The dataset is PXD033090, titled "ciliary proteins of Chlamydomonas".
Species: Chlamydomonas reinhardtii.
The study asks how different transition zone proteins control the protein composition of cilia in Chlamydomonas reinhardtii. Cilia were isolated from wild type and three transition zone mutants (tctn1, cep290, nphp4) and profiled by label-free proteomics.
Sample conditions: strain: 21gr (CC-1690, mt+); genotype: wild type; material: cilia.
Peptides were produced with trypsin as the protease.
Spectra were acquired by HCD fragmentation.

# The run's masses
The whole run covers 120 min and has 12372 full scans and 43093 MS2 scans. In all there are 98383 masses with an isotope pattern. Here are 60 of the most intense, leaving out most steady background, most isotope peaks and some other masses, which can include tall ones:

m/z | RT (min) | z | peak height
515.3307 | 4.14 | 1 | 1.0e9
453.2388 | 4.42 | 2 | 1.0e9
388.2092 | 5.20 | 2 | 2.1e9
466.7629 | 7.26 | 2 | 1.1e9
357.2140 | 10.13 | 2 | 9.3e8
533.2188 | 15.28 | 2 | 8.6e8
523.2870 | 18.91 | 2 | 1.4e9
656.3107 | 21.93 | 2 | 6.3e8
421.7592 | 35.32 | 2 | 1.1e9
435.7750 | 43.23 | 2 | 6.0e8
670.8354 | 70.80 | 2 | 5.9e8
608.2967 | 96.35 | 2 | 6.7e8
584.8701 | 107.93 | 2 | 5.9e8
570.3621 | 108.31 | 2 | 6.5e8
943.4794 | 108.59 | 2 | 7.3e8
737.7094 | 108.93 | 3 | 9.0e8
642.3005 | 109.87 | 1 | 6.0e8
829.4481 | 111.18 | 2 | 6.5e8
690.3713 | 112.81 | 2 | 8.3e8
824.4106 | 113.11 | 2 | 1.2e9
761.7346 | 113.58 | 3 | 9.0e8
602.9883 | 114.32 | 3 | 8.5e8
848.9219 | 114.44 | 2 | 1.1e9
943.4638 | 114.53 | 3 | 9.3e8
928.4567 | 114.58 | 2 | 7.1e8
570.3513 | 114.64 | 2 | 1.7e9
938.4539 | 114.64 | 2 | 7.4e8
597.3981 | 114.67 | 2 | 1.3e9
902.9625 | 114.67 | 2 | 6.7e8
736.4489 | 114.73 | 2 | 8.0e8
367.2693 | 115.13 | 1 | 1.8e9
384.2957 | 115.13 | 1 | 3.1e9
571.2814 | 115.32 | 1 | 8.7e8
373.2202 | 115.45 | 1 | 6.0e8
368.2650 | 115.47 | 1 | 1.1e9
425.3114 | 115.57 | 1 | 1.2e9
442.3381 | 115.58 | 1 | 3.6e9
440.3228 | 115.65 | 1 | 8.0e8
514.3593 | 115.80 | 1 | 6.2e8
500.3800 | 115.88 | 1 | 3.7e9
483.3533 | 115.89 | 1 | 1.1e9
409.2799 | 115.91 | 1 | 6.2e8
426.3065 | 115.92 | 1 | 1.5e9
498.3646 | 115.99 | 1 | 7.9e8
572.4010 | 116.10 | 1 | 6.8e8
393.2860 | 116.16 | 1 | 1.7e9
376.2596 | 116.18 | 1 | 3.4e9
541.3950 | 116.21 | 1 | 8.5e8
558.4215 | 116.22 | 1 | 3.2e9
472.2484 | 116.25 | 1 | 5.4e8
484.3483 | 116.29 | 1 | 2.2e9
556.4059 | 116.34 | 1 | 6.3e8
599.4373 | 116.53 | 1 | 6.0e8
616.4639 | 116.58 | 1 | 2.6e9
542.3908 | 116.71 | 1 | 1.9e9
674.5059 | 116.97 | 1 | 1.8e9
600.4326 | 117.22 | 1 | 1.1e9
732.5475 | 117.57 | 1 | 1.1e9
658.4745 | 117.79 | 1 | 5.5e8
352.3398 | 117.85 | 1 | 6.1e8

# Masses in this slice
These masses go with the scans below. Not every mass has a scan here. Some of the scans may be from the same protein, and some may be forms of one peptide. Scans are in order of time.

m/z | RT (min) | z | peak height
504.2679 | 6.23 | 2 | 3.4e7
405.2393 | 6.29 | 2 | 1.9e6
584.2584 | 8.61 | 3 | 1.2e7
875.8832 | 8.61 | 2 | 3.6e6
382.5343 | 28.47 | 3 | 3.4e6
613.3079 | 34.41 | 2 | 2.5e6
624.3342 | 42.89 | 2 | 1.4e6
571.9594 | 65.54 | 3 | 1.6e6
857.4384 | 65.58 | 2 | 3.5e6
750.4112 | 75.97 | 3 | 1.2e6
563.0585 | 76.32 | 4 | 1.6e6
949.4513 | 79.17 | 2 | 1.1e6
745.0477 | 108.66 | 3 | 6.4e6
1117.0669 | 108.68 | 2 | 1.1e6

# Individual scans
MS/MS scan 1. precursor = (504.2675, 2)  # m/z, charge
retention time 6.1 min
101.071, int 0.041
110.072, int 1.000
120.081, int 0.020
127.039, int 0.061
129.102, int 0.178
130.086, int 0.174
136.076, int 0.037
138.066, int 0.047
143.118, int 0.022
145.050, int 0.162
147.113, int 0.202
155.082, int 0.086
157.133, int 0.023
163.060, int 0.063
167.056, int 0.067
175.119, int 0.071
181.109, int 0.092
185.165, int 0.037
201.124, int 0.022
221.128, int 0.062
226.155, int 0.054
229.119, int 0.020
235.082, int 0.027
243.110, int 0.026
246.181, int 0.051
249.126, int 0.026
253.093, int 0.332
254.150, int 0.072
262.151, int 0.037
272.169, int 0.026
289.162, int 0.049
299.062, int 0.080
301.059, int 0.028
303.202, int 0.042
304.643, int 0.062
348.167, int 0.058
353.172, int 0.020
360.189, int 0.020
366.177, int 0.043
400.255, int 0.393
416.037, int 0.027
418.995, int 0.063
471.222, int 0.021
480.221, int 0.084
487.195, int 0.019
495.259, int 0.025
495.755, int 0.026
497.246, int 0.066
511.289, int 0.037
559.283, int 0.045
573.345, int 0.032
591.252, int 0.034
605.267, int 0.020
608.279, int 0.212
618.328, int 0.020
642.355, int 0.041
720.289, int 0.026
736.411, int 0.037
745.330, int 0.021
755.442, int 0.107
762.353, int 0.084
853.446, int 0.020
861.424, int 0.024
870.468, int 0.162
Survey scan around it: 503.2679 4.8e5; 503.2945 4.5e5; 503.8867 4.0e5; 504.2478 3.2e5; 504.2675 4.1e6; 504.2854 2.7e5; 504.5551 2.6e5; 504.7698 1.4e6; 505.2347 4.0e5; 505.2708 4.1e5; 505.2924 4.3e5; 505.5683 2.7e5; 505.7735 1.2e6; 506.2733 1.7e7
Matches:
1. HDLNQPGVK - confident, 99%
Matched peaks: 101.071 -> Q immonium; 110.072 -> H immonium; 129.102 -> y1-H2O; 130.086 -> y1-NH3; 147.113 -> y1; 155.082 -> internal PG; 201.124 -> internal DL-CO; 229.119 -> internal DL; 235.082 -> b2-H2O; 243.110 -> internal NQ; 246.181 -> y2; 253.093 -> b2; 254.150 -> internal PGV; 303.202 -> y3; 304.643 -> b5++; 348.167 -> b3-H2O; 353.172 -> b6++; 366.177 -> b3; 400.255 -> y4; 471.222 -> internal DLNQ; 480.221 -> b4; 495.259 -> precursor-H2O++; 495.755 -> precursor-NH3++; 511.289 -> y5-NH3; 591.252 -> b5-NH3; 608.279 -> b5; 642.355 -> y6; 745.330 -> b7-NH3; 755.442 -> y7; 762.353 -> b7; 853.446 -> y8-NH3; 861.424 -> b8; 870.468 -> y8

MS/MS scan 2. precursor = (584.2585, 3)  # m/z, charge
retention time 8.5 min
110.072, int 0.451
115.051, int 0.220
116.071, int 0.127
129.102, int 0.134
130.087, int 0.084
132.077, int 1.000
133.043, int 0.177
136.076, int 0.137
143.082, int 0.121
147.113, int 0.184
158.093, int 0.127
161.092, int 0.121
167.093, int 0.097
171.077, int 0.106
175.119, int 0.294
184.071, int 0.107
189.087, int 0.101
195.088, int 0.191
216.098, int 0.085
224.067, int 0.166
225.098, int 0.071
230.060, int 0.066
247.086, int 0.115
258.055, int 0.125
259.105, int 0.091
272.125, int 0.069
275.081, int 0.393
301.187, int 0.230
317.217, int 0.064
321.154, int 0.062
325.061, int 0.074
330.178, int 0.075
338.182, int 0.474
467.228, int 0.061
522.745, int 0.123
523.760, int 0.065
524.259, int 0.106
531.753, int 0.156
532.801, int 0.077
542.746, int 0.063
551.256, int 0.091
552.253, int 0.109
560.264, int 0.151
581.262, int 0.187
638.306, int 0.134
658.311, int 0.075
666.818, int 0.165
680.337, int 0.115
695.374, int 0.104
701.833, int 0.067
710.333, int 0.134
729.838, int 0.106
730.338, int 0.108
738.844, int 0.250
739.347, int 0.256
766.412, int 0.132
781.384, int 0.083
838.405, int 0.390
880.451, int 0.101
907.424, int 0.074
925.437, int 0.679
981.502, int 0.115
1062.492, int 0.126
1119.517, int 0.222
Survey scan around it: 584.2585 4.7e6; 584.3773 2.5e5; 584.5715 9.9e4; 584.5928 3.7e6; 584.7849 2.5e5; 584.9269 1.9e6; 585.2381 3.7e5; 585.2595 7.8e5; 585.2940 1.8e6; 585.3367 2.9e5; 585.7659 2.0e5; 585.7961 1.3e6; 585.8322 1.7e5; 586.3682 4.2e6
Matches:
1. NC[+57.0215]GSGGVGHSGTVNEYR - confident, 99%
Matched peaks: 110.072 -> H immonium; 115.051 -> internal GG; 133.043 -> C(cam) immonium; 136.076 -> Y immonium; 158.093 -> y1-NH3; 167.093 -> internal GH-CO; 175.119 -> y1; 195.088 -> internal GH; 225.098 -> internal HS; 247.086 -> a2; 258.055 -> b2-NH3; 259.105 -> internal GSGG; 275.081 -> b2; 321.154 -> y2-NH3; 338.182 -> y2; 467.228 -> y3; 522.745 -> y9-H2O++; 531.753 -> y9++; 551.256 -> y10-H2O++; 560.264 -> y10++; 581.262 -> y4; 638.306 -> y12++; 658.311 -> y13-NH3++; 666.818 -> y13++; 680.337 -> y5; 710.333 -> y14++; 729.838 -> y15-H2O++; 730.338 -> y15-NH3++; 738.844 -> y15++; 739.347 -> y15++ 13C; 781.384 -> y6; 838.405 -> y7; 907.424 -> y8-H2O; 925.437 -> y8; 1062.492 -> y9; 1119.517 -> y10

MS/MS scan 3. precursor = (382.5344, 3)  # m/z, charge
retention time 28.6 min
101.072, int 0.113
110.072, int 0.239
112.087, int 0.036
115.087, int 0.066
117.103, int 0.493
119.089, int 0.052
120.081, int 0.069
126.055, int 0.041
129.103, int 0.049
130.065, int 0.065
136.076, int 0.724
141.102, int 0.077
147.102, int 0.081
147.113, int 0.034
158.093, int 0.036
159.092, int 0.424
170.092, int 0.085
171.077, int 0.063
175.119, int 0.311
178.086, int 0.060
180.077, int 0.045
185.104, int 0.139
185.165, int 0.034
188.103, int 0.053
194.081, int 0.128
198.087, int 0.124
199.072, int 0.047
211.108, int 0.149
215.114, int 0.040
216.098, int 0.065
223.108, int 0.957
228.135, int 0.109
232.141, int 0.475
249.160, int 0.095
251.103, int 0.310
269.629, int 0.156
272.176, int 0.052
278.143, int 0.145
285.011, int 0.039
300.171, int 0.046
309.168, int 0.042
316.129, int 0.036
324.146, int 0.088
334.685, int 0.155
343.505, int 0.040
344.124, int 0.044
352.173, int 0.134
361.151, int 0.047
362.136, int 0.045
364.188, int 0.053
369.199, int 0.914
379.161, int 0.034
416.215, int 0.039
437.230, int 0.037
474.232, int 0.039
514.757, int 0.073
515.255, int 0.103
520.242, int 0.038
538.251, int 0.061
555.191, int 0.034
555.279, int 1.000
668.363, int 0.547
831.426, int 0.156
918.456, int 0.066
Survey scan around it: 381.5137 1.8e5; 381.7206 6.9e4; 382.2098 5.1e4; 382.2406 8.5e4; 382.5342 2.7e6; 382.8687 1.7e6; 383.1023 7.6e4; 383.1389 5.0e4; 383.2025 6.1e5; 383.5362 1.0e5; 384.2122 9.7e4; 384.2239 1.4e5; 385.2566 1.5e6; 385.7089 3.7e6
Matches:
1. VQSYLWHGR - confident, 99%
Matched peaks: 101.072 -> Q immonium; 110.072 -> H immonium; 112.087 -> R-NH3 immonium; 136.076 -> Y immonium; 158.093 -> y1-NH3; 159.092 -> W immonium; 175.119 -> y1; 185.104 -> y3++; 188.103 -> internal QS-CO; 198.087 -> internal QS-H2O; 211.108 -> b2-NH3; 215.114 -> y2-NH3; 216.098 -> internal QS; 223.108 -> internal SY-CO; 228.135 -> b2; 232.141 -> y2; 251.103 -> internal SY; 269.629 -> y4-NH3++; 272.176 -> internal LW-CO; 278.143 -> y4++; 300.171 -> internal LW; 324.146 -> internal WH; 334.685 -> y5++; 352.173 -> y3-NH3; 361.151 -> internal QSY-H2O; 364.188 -> internal SYL; 369.199 -> y3; 379.161 -> internal QSY; 416.215 -> y6++; 437.230 -> internal LWH; 514.757 -> y8-H2O++; 538.251 -> y4-NH3; 555.279 -> y4; 668.363 -> y5; 831.426 -> y6; 918.456 -> y7

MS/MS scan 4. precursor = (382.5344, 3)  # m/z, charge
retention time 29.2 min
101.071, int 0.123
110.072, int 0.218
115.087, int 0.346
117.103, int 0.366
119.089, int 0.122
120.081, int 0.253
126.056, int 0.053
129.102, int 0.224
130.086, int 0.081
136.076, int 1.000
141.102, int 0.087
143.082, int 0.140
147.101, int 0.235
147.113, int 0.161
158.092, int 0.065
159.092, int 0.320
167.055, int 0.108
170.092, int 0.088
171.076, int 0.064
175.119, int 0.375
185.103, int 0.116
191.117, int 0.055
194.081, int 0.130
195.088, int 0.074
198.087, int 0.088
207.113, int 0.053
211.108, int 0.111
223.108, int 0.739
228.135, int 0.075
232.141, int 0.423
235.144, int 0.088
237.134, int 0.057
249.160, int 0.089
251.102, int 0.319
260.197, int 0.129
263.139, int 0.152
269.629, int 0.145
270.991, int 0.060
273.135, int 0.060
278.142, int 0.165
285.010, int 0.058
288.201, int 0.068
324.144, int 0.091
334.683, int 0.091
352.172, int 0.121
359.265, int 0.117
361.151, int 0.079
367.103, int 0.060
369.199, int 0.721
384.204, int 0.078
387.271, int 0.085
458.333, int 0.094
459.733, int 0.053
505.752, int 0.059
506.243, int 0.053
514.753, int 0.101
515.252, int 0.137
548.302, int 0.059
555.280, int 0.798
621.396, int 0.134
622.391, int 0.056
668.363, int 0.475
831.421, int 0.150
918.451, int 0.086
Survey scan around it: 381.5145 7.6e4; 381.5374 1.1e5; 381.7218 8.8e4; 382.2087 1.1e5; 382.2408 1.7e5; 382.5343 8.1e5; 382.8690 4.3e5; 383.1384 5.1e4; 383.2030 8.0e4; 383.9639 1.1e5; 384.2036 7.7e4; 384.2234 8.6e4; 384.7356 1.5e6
The same precursor as scan 3. Shared peaks include scan 3's y3, y3++, y4, y4++, y5, y5++, y6 and y7.
Matches:
1. VQSYLWHGR - confident, 99%
Matched peaks: 101.071 -> Q immonium; 110.072 -> H immonium; 136.076 -> Y immonium; 158.092 -> y1-NH3; 159.092 -> W immonium; 175.119 -> y1; 185.103 -> y3++; 195.088 -> internal HG; 211.108 -> b2-NH3; 223.108 -> internal SY-CO; 228.135 -> b2; 232.141 -> y2; 251.102 -> internal SY; 269.629 -> y4-NH3++; 278.142 -> y4++; 324.144 -> internal WH; 334.683 -> y5++; 352.172 -> y3-NH3; 369.199 -> y3; 459.733 -> y7++; 514.753 -> y8-H2O++; 515.252 -> y8-NH3++; 555.280 -> y4; 668.363 -> y5; 831.421 -> y6; 918.451 -> y7

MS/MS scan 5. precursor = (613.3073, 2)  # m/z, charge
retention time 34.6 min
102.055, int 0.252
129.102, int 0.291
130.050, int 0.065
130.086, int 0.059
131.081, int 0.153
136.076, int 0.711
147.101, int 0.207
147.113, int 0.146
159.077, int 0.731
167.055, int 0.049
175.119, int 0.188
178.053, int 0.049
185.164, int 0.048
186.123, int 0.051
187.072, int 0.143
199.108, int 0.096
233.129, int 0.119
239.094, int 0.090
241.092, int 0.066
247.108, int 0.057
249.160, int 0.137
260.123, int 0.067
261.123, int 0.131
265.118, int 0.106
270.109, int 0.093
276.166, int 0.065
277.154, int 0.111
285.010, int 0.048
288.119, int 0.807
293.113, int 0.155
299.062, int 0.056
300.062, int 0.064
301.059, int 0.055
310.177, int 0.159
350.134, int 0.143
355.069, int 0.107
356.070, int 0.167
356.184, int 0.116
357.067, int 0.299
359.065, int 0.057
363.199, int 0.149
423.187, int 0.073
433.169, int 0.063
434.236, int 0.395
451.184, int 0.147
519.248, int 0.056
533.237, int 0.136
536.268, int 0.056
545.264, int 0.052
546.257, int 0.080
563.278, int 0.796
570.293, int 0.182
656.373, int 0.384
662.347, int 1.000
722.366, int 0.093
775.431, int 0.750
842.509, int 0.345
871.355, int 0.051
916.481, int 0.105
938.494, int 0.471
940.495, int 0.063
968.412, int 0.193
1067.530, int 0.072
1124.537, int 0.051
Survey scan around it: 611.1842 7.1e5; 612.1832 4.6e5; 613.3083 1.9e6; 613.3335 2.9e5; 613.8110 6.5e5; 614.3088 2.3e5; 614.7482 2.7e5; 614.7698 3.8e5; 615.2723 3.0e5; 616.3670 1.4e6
Matches:
1. TGEYLVEASTR - confident, 99%
Matched peaks: 102.055 -> E immonium; 131.081 -> a2; 136.076 -> Y immonium; 159.077 -> b2; 175.119 -> y1; 187.072 -> internal GE; 249.160 -> internal YL-CO; 260.123 -> a3; 265.118 -> internal EY-CO; 270.109 -> b3-H2O; 276.166 -> y2; 277.154 -> internal YL; 288.119 -> b3; 293.113 -> internal EY; 350.134 -> internal GEY; 363.199 -> y3; 423.187 -> a4; 433.169 -> b4-H2O; 434.236 -> y4; 451.184 -> b4; 545.264 -> y5-H2O; 546.257 -> b5-H2O; 563.278 -> y5; 662.347 -> y6; 775.431 -> y7; 938.494 -> y8; 1067.530 -> y9

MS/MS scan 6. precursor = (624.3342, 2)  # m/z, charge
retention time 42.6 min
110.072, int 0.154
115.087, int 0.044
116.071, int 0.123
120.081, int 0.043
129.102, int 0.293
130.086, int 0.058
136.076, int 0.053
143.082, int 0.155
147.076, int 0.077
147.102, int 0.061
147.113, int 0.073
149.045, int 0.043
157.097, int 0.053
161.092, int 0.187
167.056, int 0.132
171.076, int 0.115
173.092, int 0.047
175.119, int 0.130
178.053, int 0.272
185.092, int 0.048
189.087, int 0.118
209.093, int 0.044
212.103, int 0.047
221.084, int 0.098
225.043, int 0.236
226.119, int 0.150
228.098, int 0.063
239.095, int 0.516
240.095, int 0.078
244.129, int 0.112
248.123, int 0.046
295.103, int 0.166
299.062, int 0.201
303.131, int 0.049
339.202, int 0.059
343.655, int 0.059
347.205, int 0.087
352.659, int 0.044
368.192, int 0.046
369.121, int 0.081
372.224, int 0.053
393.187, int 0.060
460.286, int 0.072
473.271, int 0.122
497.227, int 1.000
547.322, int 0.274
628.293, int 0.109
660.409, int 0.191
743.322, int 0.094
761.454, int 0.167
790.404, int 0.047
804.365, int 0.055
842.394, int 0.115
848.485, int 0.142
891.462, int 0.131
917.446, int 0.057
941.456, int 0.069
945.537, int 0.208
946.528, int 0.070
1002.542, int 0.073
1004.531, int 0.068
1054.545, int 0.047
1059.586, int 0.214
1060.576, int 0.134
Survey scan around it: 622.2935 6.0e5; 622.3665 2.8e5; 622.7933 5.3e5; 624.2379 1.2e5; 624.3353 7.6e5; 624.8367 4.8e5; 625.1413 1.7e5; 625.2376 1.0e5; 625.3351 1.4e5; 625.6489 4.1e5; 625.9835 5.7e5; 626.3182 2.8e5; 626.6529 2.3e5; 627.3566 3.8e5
Matches:
1. STGGPSTLSLTAR - confident, 99%
Matched peaks: 161.092 -> a2; 171.076 -> b2-H2O; 175.119 -> y1; 189.087 -> b2; 212.103 -> internal GGP; 228.098 -> b3-H2O; 303.131 -> b4; 347.205 -> y3; 372.224 -> y7-H2O++; 460.286 -> y4; 473.271 -> y9++; 547.322 -> y5; 660.409 -> y6; 761.454 -> y7; 848.485 -> y8; 945.537 -> y9; 1059.586 -> y11

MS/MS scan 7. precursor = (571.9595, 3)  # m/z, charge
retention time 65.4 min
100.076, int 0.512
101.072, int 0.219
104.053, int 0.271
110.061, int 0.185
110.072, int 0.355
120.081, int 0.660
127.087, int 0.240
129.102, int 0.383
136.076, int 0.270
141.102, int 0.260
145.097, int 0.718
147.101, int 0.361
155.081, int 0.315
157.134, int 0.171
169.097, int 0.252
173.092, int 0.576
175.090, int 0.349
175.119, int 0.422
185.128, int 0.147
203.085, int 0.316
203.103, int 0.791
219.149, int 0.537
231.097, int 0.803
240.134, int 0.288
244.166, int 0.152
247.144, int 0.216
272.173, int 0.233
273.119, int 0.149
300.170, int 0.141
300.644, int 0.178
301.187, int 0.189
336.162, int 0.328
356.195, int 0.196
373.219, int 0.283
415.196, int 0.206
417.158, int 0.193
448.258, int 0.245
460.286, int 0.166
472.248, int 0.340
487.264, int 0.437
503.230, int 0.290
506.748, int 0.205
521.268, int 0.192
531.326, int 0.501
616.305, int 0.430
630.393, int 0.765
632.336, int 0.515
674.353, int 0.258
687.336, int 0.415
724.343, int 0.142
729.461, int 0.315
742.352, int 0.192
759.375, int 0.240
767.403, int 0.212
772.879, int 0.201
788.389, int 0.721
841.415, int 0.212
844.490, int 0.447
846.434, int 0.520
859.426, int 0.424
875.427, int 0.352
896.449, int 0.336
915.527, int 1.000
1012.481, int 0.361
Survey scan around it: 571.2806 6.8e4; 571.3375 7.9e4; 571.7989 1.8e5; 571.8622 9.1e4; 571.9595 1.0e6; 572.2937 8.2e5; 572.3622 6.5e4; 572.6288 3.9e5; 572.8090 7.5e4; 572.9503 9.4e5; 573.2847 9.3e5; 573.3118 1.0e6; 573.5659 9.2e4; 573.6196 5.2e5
Matches:
1. MAATQPAALATAENPTR - confident, 99%
Matched peaks: 101.072 -> Q immonium; 104.053 -> M immonium; 175.090 -> a2; 175.119 -> y1; 203.085 -> b2; 240.134 -> internal PAA; 356.195 -> y3-NH3; 373.219 -> y3; 487.264 -> y4; 503.230 -> b5; 616.305 -> y5; 687.336 -> y6; 724.343 -> b8-H2O; 742.352 -> b8; 788.389 -> y7; 841.415 -> y8-H2O; 859.426 -> y8
Probable second peptide in the scan: ATGNTFLHSNPEFGPK/3 at m/z 572.95, with 173.092 -> b2; 244.166 -> y2; 301.187 -> y3; 448.258 -> y4; 674.353 -> y6; 875.427 -> y8; 1012.481 -> y9

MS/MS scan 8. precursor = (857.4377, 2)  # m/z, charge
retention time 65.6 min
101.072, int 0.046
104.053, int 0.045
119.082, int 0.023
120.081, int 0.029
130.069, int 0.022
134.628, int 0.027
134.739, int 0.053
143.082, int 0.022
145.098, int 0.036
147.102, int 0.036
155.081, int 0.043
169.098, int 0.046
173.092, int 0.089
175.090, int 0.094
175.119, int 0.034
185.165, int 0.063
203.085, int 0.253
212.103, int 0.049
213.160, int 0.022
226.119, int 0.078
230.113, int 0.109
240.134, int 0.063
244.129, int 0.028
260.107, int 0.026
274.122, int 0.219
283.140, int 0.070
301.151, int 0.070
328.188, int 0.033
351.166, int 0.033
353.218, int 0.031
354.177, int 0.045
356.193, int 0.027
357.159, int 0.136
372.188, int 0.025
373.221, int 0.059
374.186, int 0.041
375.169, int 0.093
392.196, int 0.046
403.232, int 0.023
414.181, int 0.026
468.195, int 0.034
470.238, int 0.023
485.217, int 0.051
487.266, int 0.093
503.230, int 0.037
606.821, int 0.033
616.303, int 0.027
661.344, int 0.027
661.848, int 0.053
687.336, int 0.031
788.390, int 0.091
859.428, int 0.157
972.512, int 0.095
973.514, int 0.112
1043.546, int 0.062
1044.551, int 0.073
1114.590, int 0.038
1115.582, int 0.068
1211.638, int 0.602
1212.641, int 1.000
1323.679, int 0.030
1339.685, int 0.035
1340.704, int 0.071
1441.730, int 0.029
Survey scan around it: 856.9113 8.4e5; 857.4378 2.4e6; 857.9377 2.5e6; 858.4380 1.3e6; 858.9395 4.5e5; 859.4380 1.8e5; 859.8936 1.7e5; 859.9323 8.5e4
The same neutral mass as scan 7, at another charge and at about the same time. Recurring here: that scan's b5, y1, y3, y4, y5, y6, y7 and y8.
Matches:
1. MAATQPAALATAENPTR - confident, 99%
Matched peaks: 101.072 -> Q immonium; 104.053 -> M immonium; 143.082 -> internal AA; 145.098 -> internal AT-CO; 155.081 -> internal AT-H2O; 169.098 -> internal PA; 173.092 -> internal AT; 175.090 -> a2; 175.119 -> y1; 203.085 -> b2; 212.103 -> internal NP; 226.119 -> internal QP; 230.113 -> internal TQ; 240.134 -> internal PAA; 244.129 -> internal AAT; 274.122 -> b3; 283.140 -> internal ATQ-H2O; 301.151 -> internal ATQ; 353.218 -> internal PAAL; 356.193 -> y3-NH3; 357.159 -> b4-H2O; 372.188 -> internal AATQ; 373.221 -> y3; 375.169 -> b4; 470.238 -> y4-NH3; 485.217 -> b5-H2O; 487.266 -> y4; 503.230 -> b5; 616.303 -> y5; 661.344 -> y13-H2O++; 661.848 -> y13-NH3++; 687.336 -> y6; 788.390 -> y7; 859.428 -> y8; 972.512 -> y9; 973.514 -> y9 13C; 1043.546 -> y10; 1044.551 -> y10 13C; 1114.590 -> y11; 1211.638 -> y12; 1339.685 -> y13

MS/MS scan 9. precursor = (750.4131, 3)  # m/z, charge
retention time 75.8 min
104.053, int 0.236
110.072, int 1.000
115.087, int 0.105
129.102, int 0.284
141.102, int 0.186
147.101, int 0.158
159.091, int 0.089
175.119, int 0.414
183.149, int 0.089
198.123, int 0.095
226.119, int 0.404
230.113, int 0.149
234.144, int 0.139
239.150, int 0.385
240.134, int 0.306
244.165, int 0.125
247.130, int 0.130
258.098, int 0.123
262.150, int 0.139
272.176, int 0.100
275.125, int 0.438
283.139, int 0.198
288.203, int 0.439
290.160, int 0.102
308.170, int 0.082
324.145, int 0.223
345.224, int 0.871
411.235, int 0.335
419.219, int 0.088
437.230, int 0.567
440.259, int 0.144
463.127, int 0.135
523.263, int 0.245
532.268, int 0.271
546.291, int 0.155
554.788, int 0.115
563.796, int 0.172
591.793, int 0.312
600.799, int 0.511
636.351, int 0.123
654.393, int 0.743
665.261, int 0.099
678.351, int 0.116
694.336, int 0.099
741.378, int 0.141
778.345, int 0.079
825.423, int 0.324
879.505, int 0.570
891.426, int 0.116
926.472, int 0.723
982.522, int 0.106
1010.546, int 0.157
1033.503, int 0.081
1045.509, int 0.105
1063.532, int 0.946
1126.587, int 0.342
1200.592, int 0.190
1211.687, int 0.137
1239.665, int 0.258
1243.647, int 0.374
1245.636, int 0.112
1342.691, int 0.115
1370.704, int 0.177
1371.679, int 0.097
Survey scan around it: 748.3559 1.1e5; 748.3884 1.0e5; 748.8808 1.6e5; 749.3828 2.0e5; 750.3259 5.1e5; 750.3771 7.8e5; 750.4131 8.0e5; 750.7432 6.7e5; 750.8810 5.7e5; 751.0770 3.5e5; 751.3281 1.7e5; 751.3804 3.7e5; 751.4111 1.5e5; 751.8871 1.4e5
Matches:
1. TQTLRPLGDSGLMPQPGQKPK - probable, 90%
Matched peaks: 104.053 -> M immonium; 129.102 -> y1-H2O; 230.113 -> b2; 244.165 -> y2; 283.139 -> internal QPG; 411.235 -> internal PGQK; 440.259 -> y8++; 554.788 -> b11-H2O++; 563.796 -> b11++; 654.393 -> y6; 879.505 -> y8; 982.522 -> b9; 1010.546 -> y9; 1126.587 -> b11; 1239.665 -> b12; 1370.704 -> b13
Probable second peptide in the scan: IWHHTFFNELR/2 at m/z 750.38, with 175.119 -> y1; 288.203 -> y2; 437.230 -> b3; 678.351 -> y5; 825.423 -> y6; 926.472 -> y7; 1063.532 -> y8; 1200.592 -> y9

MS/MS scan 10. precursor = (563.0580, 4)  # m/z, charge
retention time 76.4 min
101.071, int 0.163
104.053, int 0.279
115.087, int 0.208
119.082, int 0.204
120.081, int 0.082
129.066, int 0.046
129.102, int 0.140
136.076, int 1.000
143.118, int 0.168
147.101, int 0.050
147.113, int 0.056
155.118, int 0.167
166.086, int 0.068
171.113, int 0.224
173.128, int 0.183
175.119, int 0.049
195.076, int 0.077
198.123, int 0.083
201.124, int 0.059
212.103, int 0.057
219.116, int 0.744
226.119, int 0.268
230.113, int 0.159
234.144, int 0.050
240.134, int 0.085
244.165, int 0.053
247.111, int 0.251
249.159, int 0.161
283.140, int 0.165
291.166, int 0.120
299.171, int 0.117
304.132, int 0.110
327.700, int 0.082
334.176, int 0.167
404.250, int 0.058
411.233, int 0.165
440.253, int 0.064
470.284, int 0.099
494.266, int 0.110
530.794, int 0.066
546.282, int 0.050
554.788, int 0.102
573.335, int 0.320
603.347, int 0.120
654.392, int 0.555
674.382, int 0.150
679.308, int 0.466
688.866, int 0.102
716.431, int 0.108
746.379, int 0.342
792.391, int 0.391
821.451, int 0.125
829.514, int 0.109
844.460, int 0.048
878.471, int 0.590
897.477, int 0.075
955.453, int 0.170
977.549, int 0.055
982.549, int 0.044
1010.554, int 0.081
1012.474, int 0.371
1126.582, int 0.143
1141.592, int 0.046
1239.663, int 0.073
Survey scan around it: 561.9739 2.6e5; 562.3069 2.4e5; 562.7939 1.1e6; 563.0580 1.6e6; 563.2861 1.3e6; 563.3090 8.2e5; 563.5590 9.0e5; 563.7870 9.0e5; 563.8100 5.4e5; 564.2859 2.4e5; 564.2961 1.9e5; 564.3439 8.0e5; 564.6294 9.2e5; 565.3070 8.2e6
The same neutral mass as scan 9, in a different charge state. Recurring here: scan 9's b2, b11, b12, y2, y6 and y8++.
Matches:
1. TQTLRPLGDSGLMPQPGQKPK - probable, 90%
Matched peaks: 101.071 -> Q immonium; 104.053 -> M immonium; 129.102 -> y1-H2O; 147.113 -> y1; 212.103 -> b2-H2O; 230.113 -> b2; 244.165 -> y2; 327.700 -> y6++; 440.253 -> y8++; 554.788 -> b11-H2O++; 654.392 -> y6; 1126.582 -> b11; 1239.663 -> b12

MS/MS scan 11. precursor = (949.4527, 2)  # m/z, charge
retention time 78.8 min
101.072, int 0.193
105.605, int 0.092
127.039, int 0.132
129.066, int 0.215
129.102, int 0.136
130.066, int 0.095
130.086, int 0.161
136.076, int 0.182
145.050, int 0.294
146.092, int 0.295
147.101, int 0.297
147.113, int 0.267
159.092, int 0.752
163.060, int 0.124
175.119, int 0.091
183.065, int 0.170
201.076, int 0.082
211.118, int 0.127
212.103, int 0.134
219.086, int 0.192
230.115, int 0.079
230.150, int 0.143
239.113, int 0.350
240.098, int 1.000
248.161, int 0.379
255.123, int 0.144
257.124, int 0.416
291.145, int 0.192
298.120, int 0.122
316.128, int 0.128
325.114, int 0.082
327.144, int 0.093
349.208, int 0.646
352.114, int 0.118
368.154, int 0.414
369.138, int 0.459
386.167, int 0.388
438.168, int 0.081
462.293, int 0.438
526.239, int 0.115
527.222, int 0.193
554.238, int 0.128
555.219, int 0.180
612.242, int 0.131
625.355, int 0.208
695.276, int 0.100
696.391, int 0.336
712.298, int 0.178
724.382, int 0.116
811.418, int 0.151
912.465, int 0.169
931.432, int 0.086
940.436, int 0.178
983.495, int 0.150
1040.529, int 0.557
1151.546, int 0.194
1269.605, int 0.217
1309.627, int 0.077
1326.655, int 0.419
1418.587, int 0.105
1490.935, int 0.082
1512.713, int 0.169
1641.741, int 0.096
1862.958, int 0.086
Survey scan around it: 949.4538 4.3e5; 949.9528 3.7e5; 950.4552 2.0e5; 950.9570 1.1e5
Matches:
1. QQEWGTQGATDAYLTTK - confident, 99%
Matched peaks: 101.072 -> a1; 129.066 -> internal GA; 129.102 -> y1-H2O; 130.086 -> y1-NH3; 136.076 -> Y immonium; 147.113 -> y1; 159.092 -> W immonium; 212.103 -> internal TQ-H2O; 230.115 -> internal TQ; 230.150 -> y2-H2O; 239.113 -> b2-H2O; 240.098 -> b2-NH3; 248.161 -> y2; 257.124 -> b2; 298.120 -> internal EW-H2O; 316.128 -> internal EW; 349.208 -> y3; 368.154 -> b3-H2O; 369.138 -> b3-NH3; 386.167 -> b3; 462.293 -> y4; 554.238 -> b4-H2O; 555.219 -> b4-NH3; 612.242 -> b5-NH3; 625.355 -> y5; 696.391 -> y6; 712.298 -> b6-H2O; 811.418 -> y7; 912.465 -> y8; 940.436 -> precursor-H2O++; 983.495 -> y9; 1040.529 -> y10; 1151.546 -> y11-NH3; 1309.627 -> y13-NH3; 1326.655 -> y13; 1418.587 -> b13-H2O

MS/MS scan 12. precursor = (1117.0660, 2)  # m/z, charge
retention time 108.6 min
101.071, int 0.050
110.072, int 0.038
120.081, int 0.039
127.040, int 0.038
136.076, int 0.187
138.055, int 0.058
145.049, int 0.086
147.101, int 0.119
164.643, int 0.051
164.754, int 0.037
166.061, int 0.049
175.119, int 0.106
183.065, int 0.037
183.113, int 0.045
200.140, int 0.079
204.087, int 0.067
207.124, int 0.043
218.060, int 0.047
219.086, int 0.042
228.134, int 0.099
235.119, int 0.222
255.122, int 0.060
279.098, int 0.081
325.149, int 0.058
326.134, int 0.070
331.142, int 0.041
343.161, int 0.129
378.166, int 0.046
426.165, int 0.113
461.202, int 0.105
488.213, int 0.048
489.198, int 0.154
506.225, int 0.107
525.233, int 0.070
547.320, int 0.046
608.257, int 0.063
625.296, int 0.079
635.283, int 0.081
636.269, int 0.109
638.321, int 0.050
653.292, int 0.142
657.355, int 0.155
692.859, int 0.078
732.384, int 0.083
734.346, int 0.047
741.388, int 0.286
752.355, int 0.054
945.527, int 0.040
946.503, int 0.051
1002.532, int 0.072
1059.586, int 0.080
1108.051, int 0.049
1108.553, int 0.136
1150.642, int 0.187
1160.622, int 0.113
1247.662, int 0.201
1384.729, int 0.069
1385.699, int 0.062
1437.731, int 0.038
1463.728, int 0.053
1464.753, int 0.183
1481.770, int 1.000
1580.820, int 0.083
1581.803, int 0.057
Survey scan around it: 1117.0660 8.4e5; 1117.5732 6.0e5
Relative to scan 6, this peptide measures about 985.46 Da heavier. Shared peaks include scan 6's y1, y5, y9 and y11.
Matches:
1. QVDYFVPHSTGGPSTLSLTAR - confident, 99%
Matched peaks: 101.071 -> a1; 110.072 -> H immonium; 120.081 -> F immonium; 136.076 -> Y immonium; 175.119 -> y1; 200.140 -> a2; 207.124 -> internal PH-CO; 228.134 -> b2; 235.119 -> internal PH; 279.098 -> internal DY; 325.149 -> b3-H2O; 326.134 -> b3-NH3; 343.161 -> b3; 378.166 -> internal VDY; 426.165 -> internal DYF; 488.213 -> b4-H2O; 489.198 -> b4-NH3; 506.225 -> b4; 525.233 -> internal VDYF; 547.320 -> y5; 625.296 -> a5; 635.283 -> b5-H2O; 636.269 -> b5-NH3; 653.292 -> b5; 692.859 -> y14++; 732.384 -> y15-H2O++; 734.346 -> b6-H2O; 741.388 -> y15++; 752.355 -> b6; 945.527 -> y9; 1059.586 -> y11; 1108.051 -> precursor-H2O++; 1108.553 -> precursor-NH3++; 1160.622 -> y12; 1247.662 -> y13; 1384.729 -> y14; 1464.753 -> y15-NH3; 1481.770 -> y15; 1580.820 -> y16

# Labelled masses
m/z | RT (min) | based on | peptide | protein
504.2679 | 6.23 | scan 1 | HDLNQPGVK | Uncharacterized protein (A8JC52)
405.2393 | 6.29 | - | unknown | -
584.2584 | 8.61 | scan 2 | NC[+57.0215]GSGGVGHSGTVNEYR | Uncharacterized protein (A8JC52)
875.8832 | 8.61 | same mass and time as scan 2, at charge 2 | NC[+57.0215]GSGGVGHSGTVNEYR | Uncharacterized protein (A8JC52)
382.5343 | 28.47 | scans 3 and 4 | VQSYLWHGR | Uncharacterized protein (A8JC52)
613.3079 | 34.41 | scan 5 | TGEYLVEASTR | Uncharacterized protein (A8JC52)
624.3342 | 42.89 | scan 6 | STGGPSTLSLTAR | Uncharacterized protein (A8JC52)
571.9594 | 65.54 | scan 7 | MAATQPAALATAENPTR | Uncharacterized protein (A8JC52)
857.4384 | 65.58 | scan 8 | MAATQPAALATAENPTR | Uncharacterized protein (A8JC52)
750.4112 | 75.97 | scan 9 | TQTLRPLGDSGLMPQPGQKPK | Uncharacterized protein (A8JC52)
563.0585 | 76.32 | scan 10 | TQTLRPLGDSGLMPQPGQKPK | Uncharacterized protein (A8JC52)
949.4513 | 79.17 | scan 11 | QQEWGTQGATDAYLTTK | Uncharacterized protein (A8JC52)
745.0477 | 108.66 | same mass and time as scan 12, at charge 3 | QVDYFVPHSTGGPSTLSLTAR | Uncharacterized protein (A8JC52)
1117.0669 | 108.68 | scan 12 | QVDYFVPHSTGGPSTLSLTAR | Uncharacterized protein (A8JC52)

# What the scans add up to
- Scans 1, 2, 3, 4, 5, 6, 7, 8, 9, 10, 11 and 12: 9 peptides of Uncharacterized protein (CHLRE_11g469000v5, A8JC52). These scans cover residues 9-25, 75-94, 130-138, 140-160 and 162-216 of its 238 residues.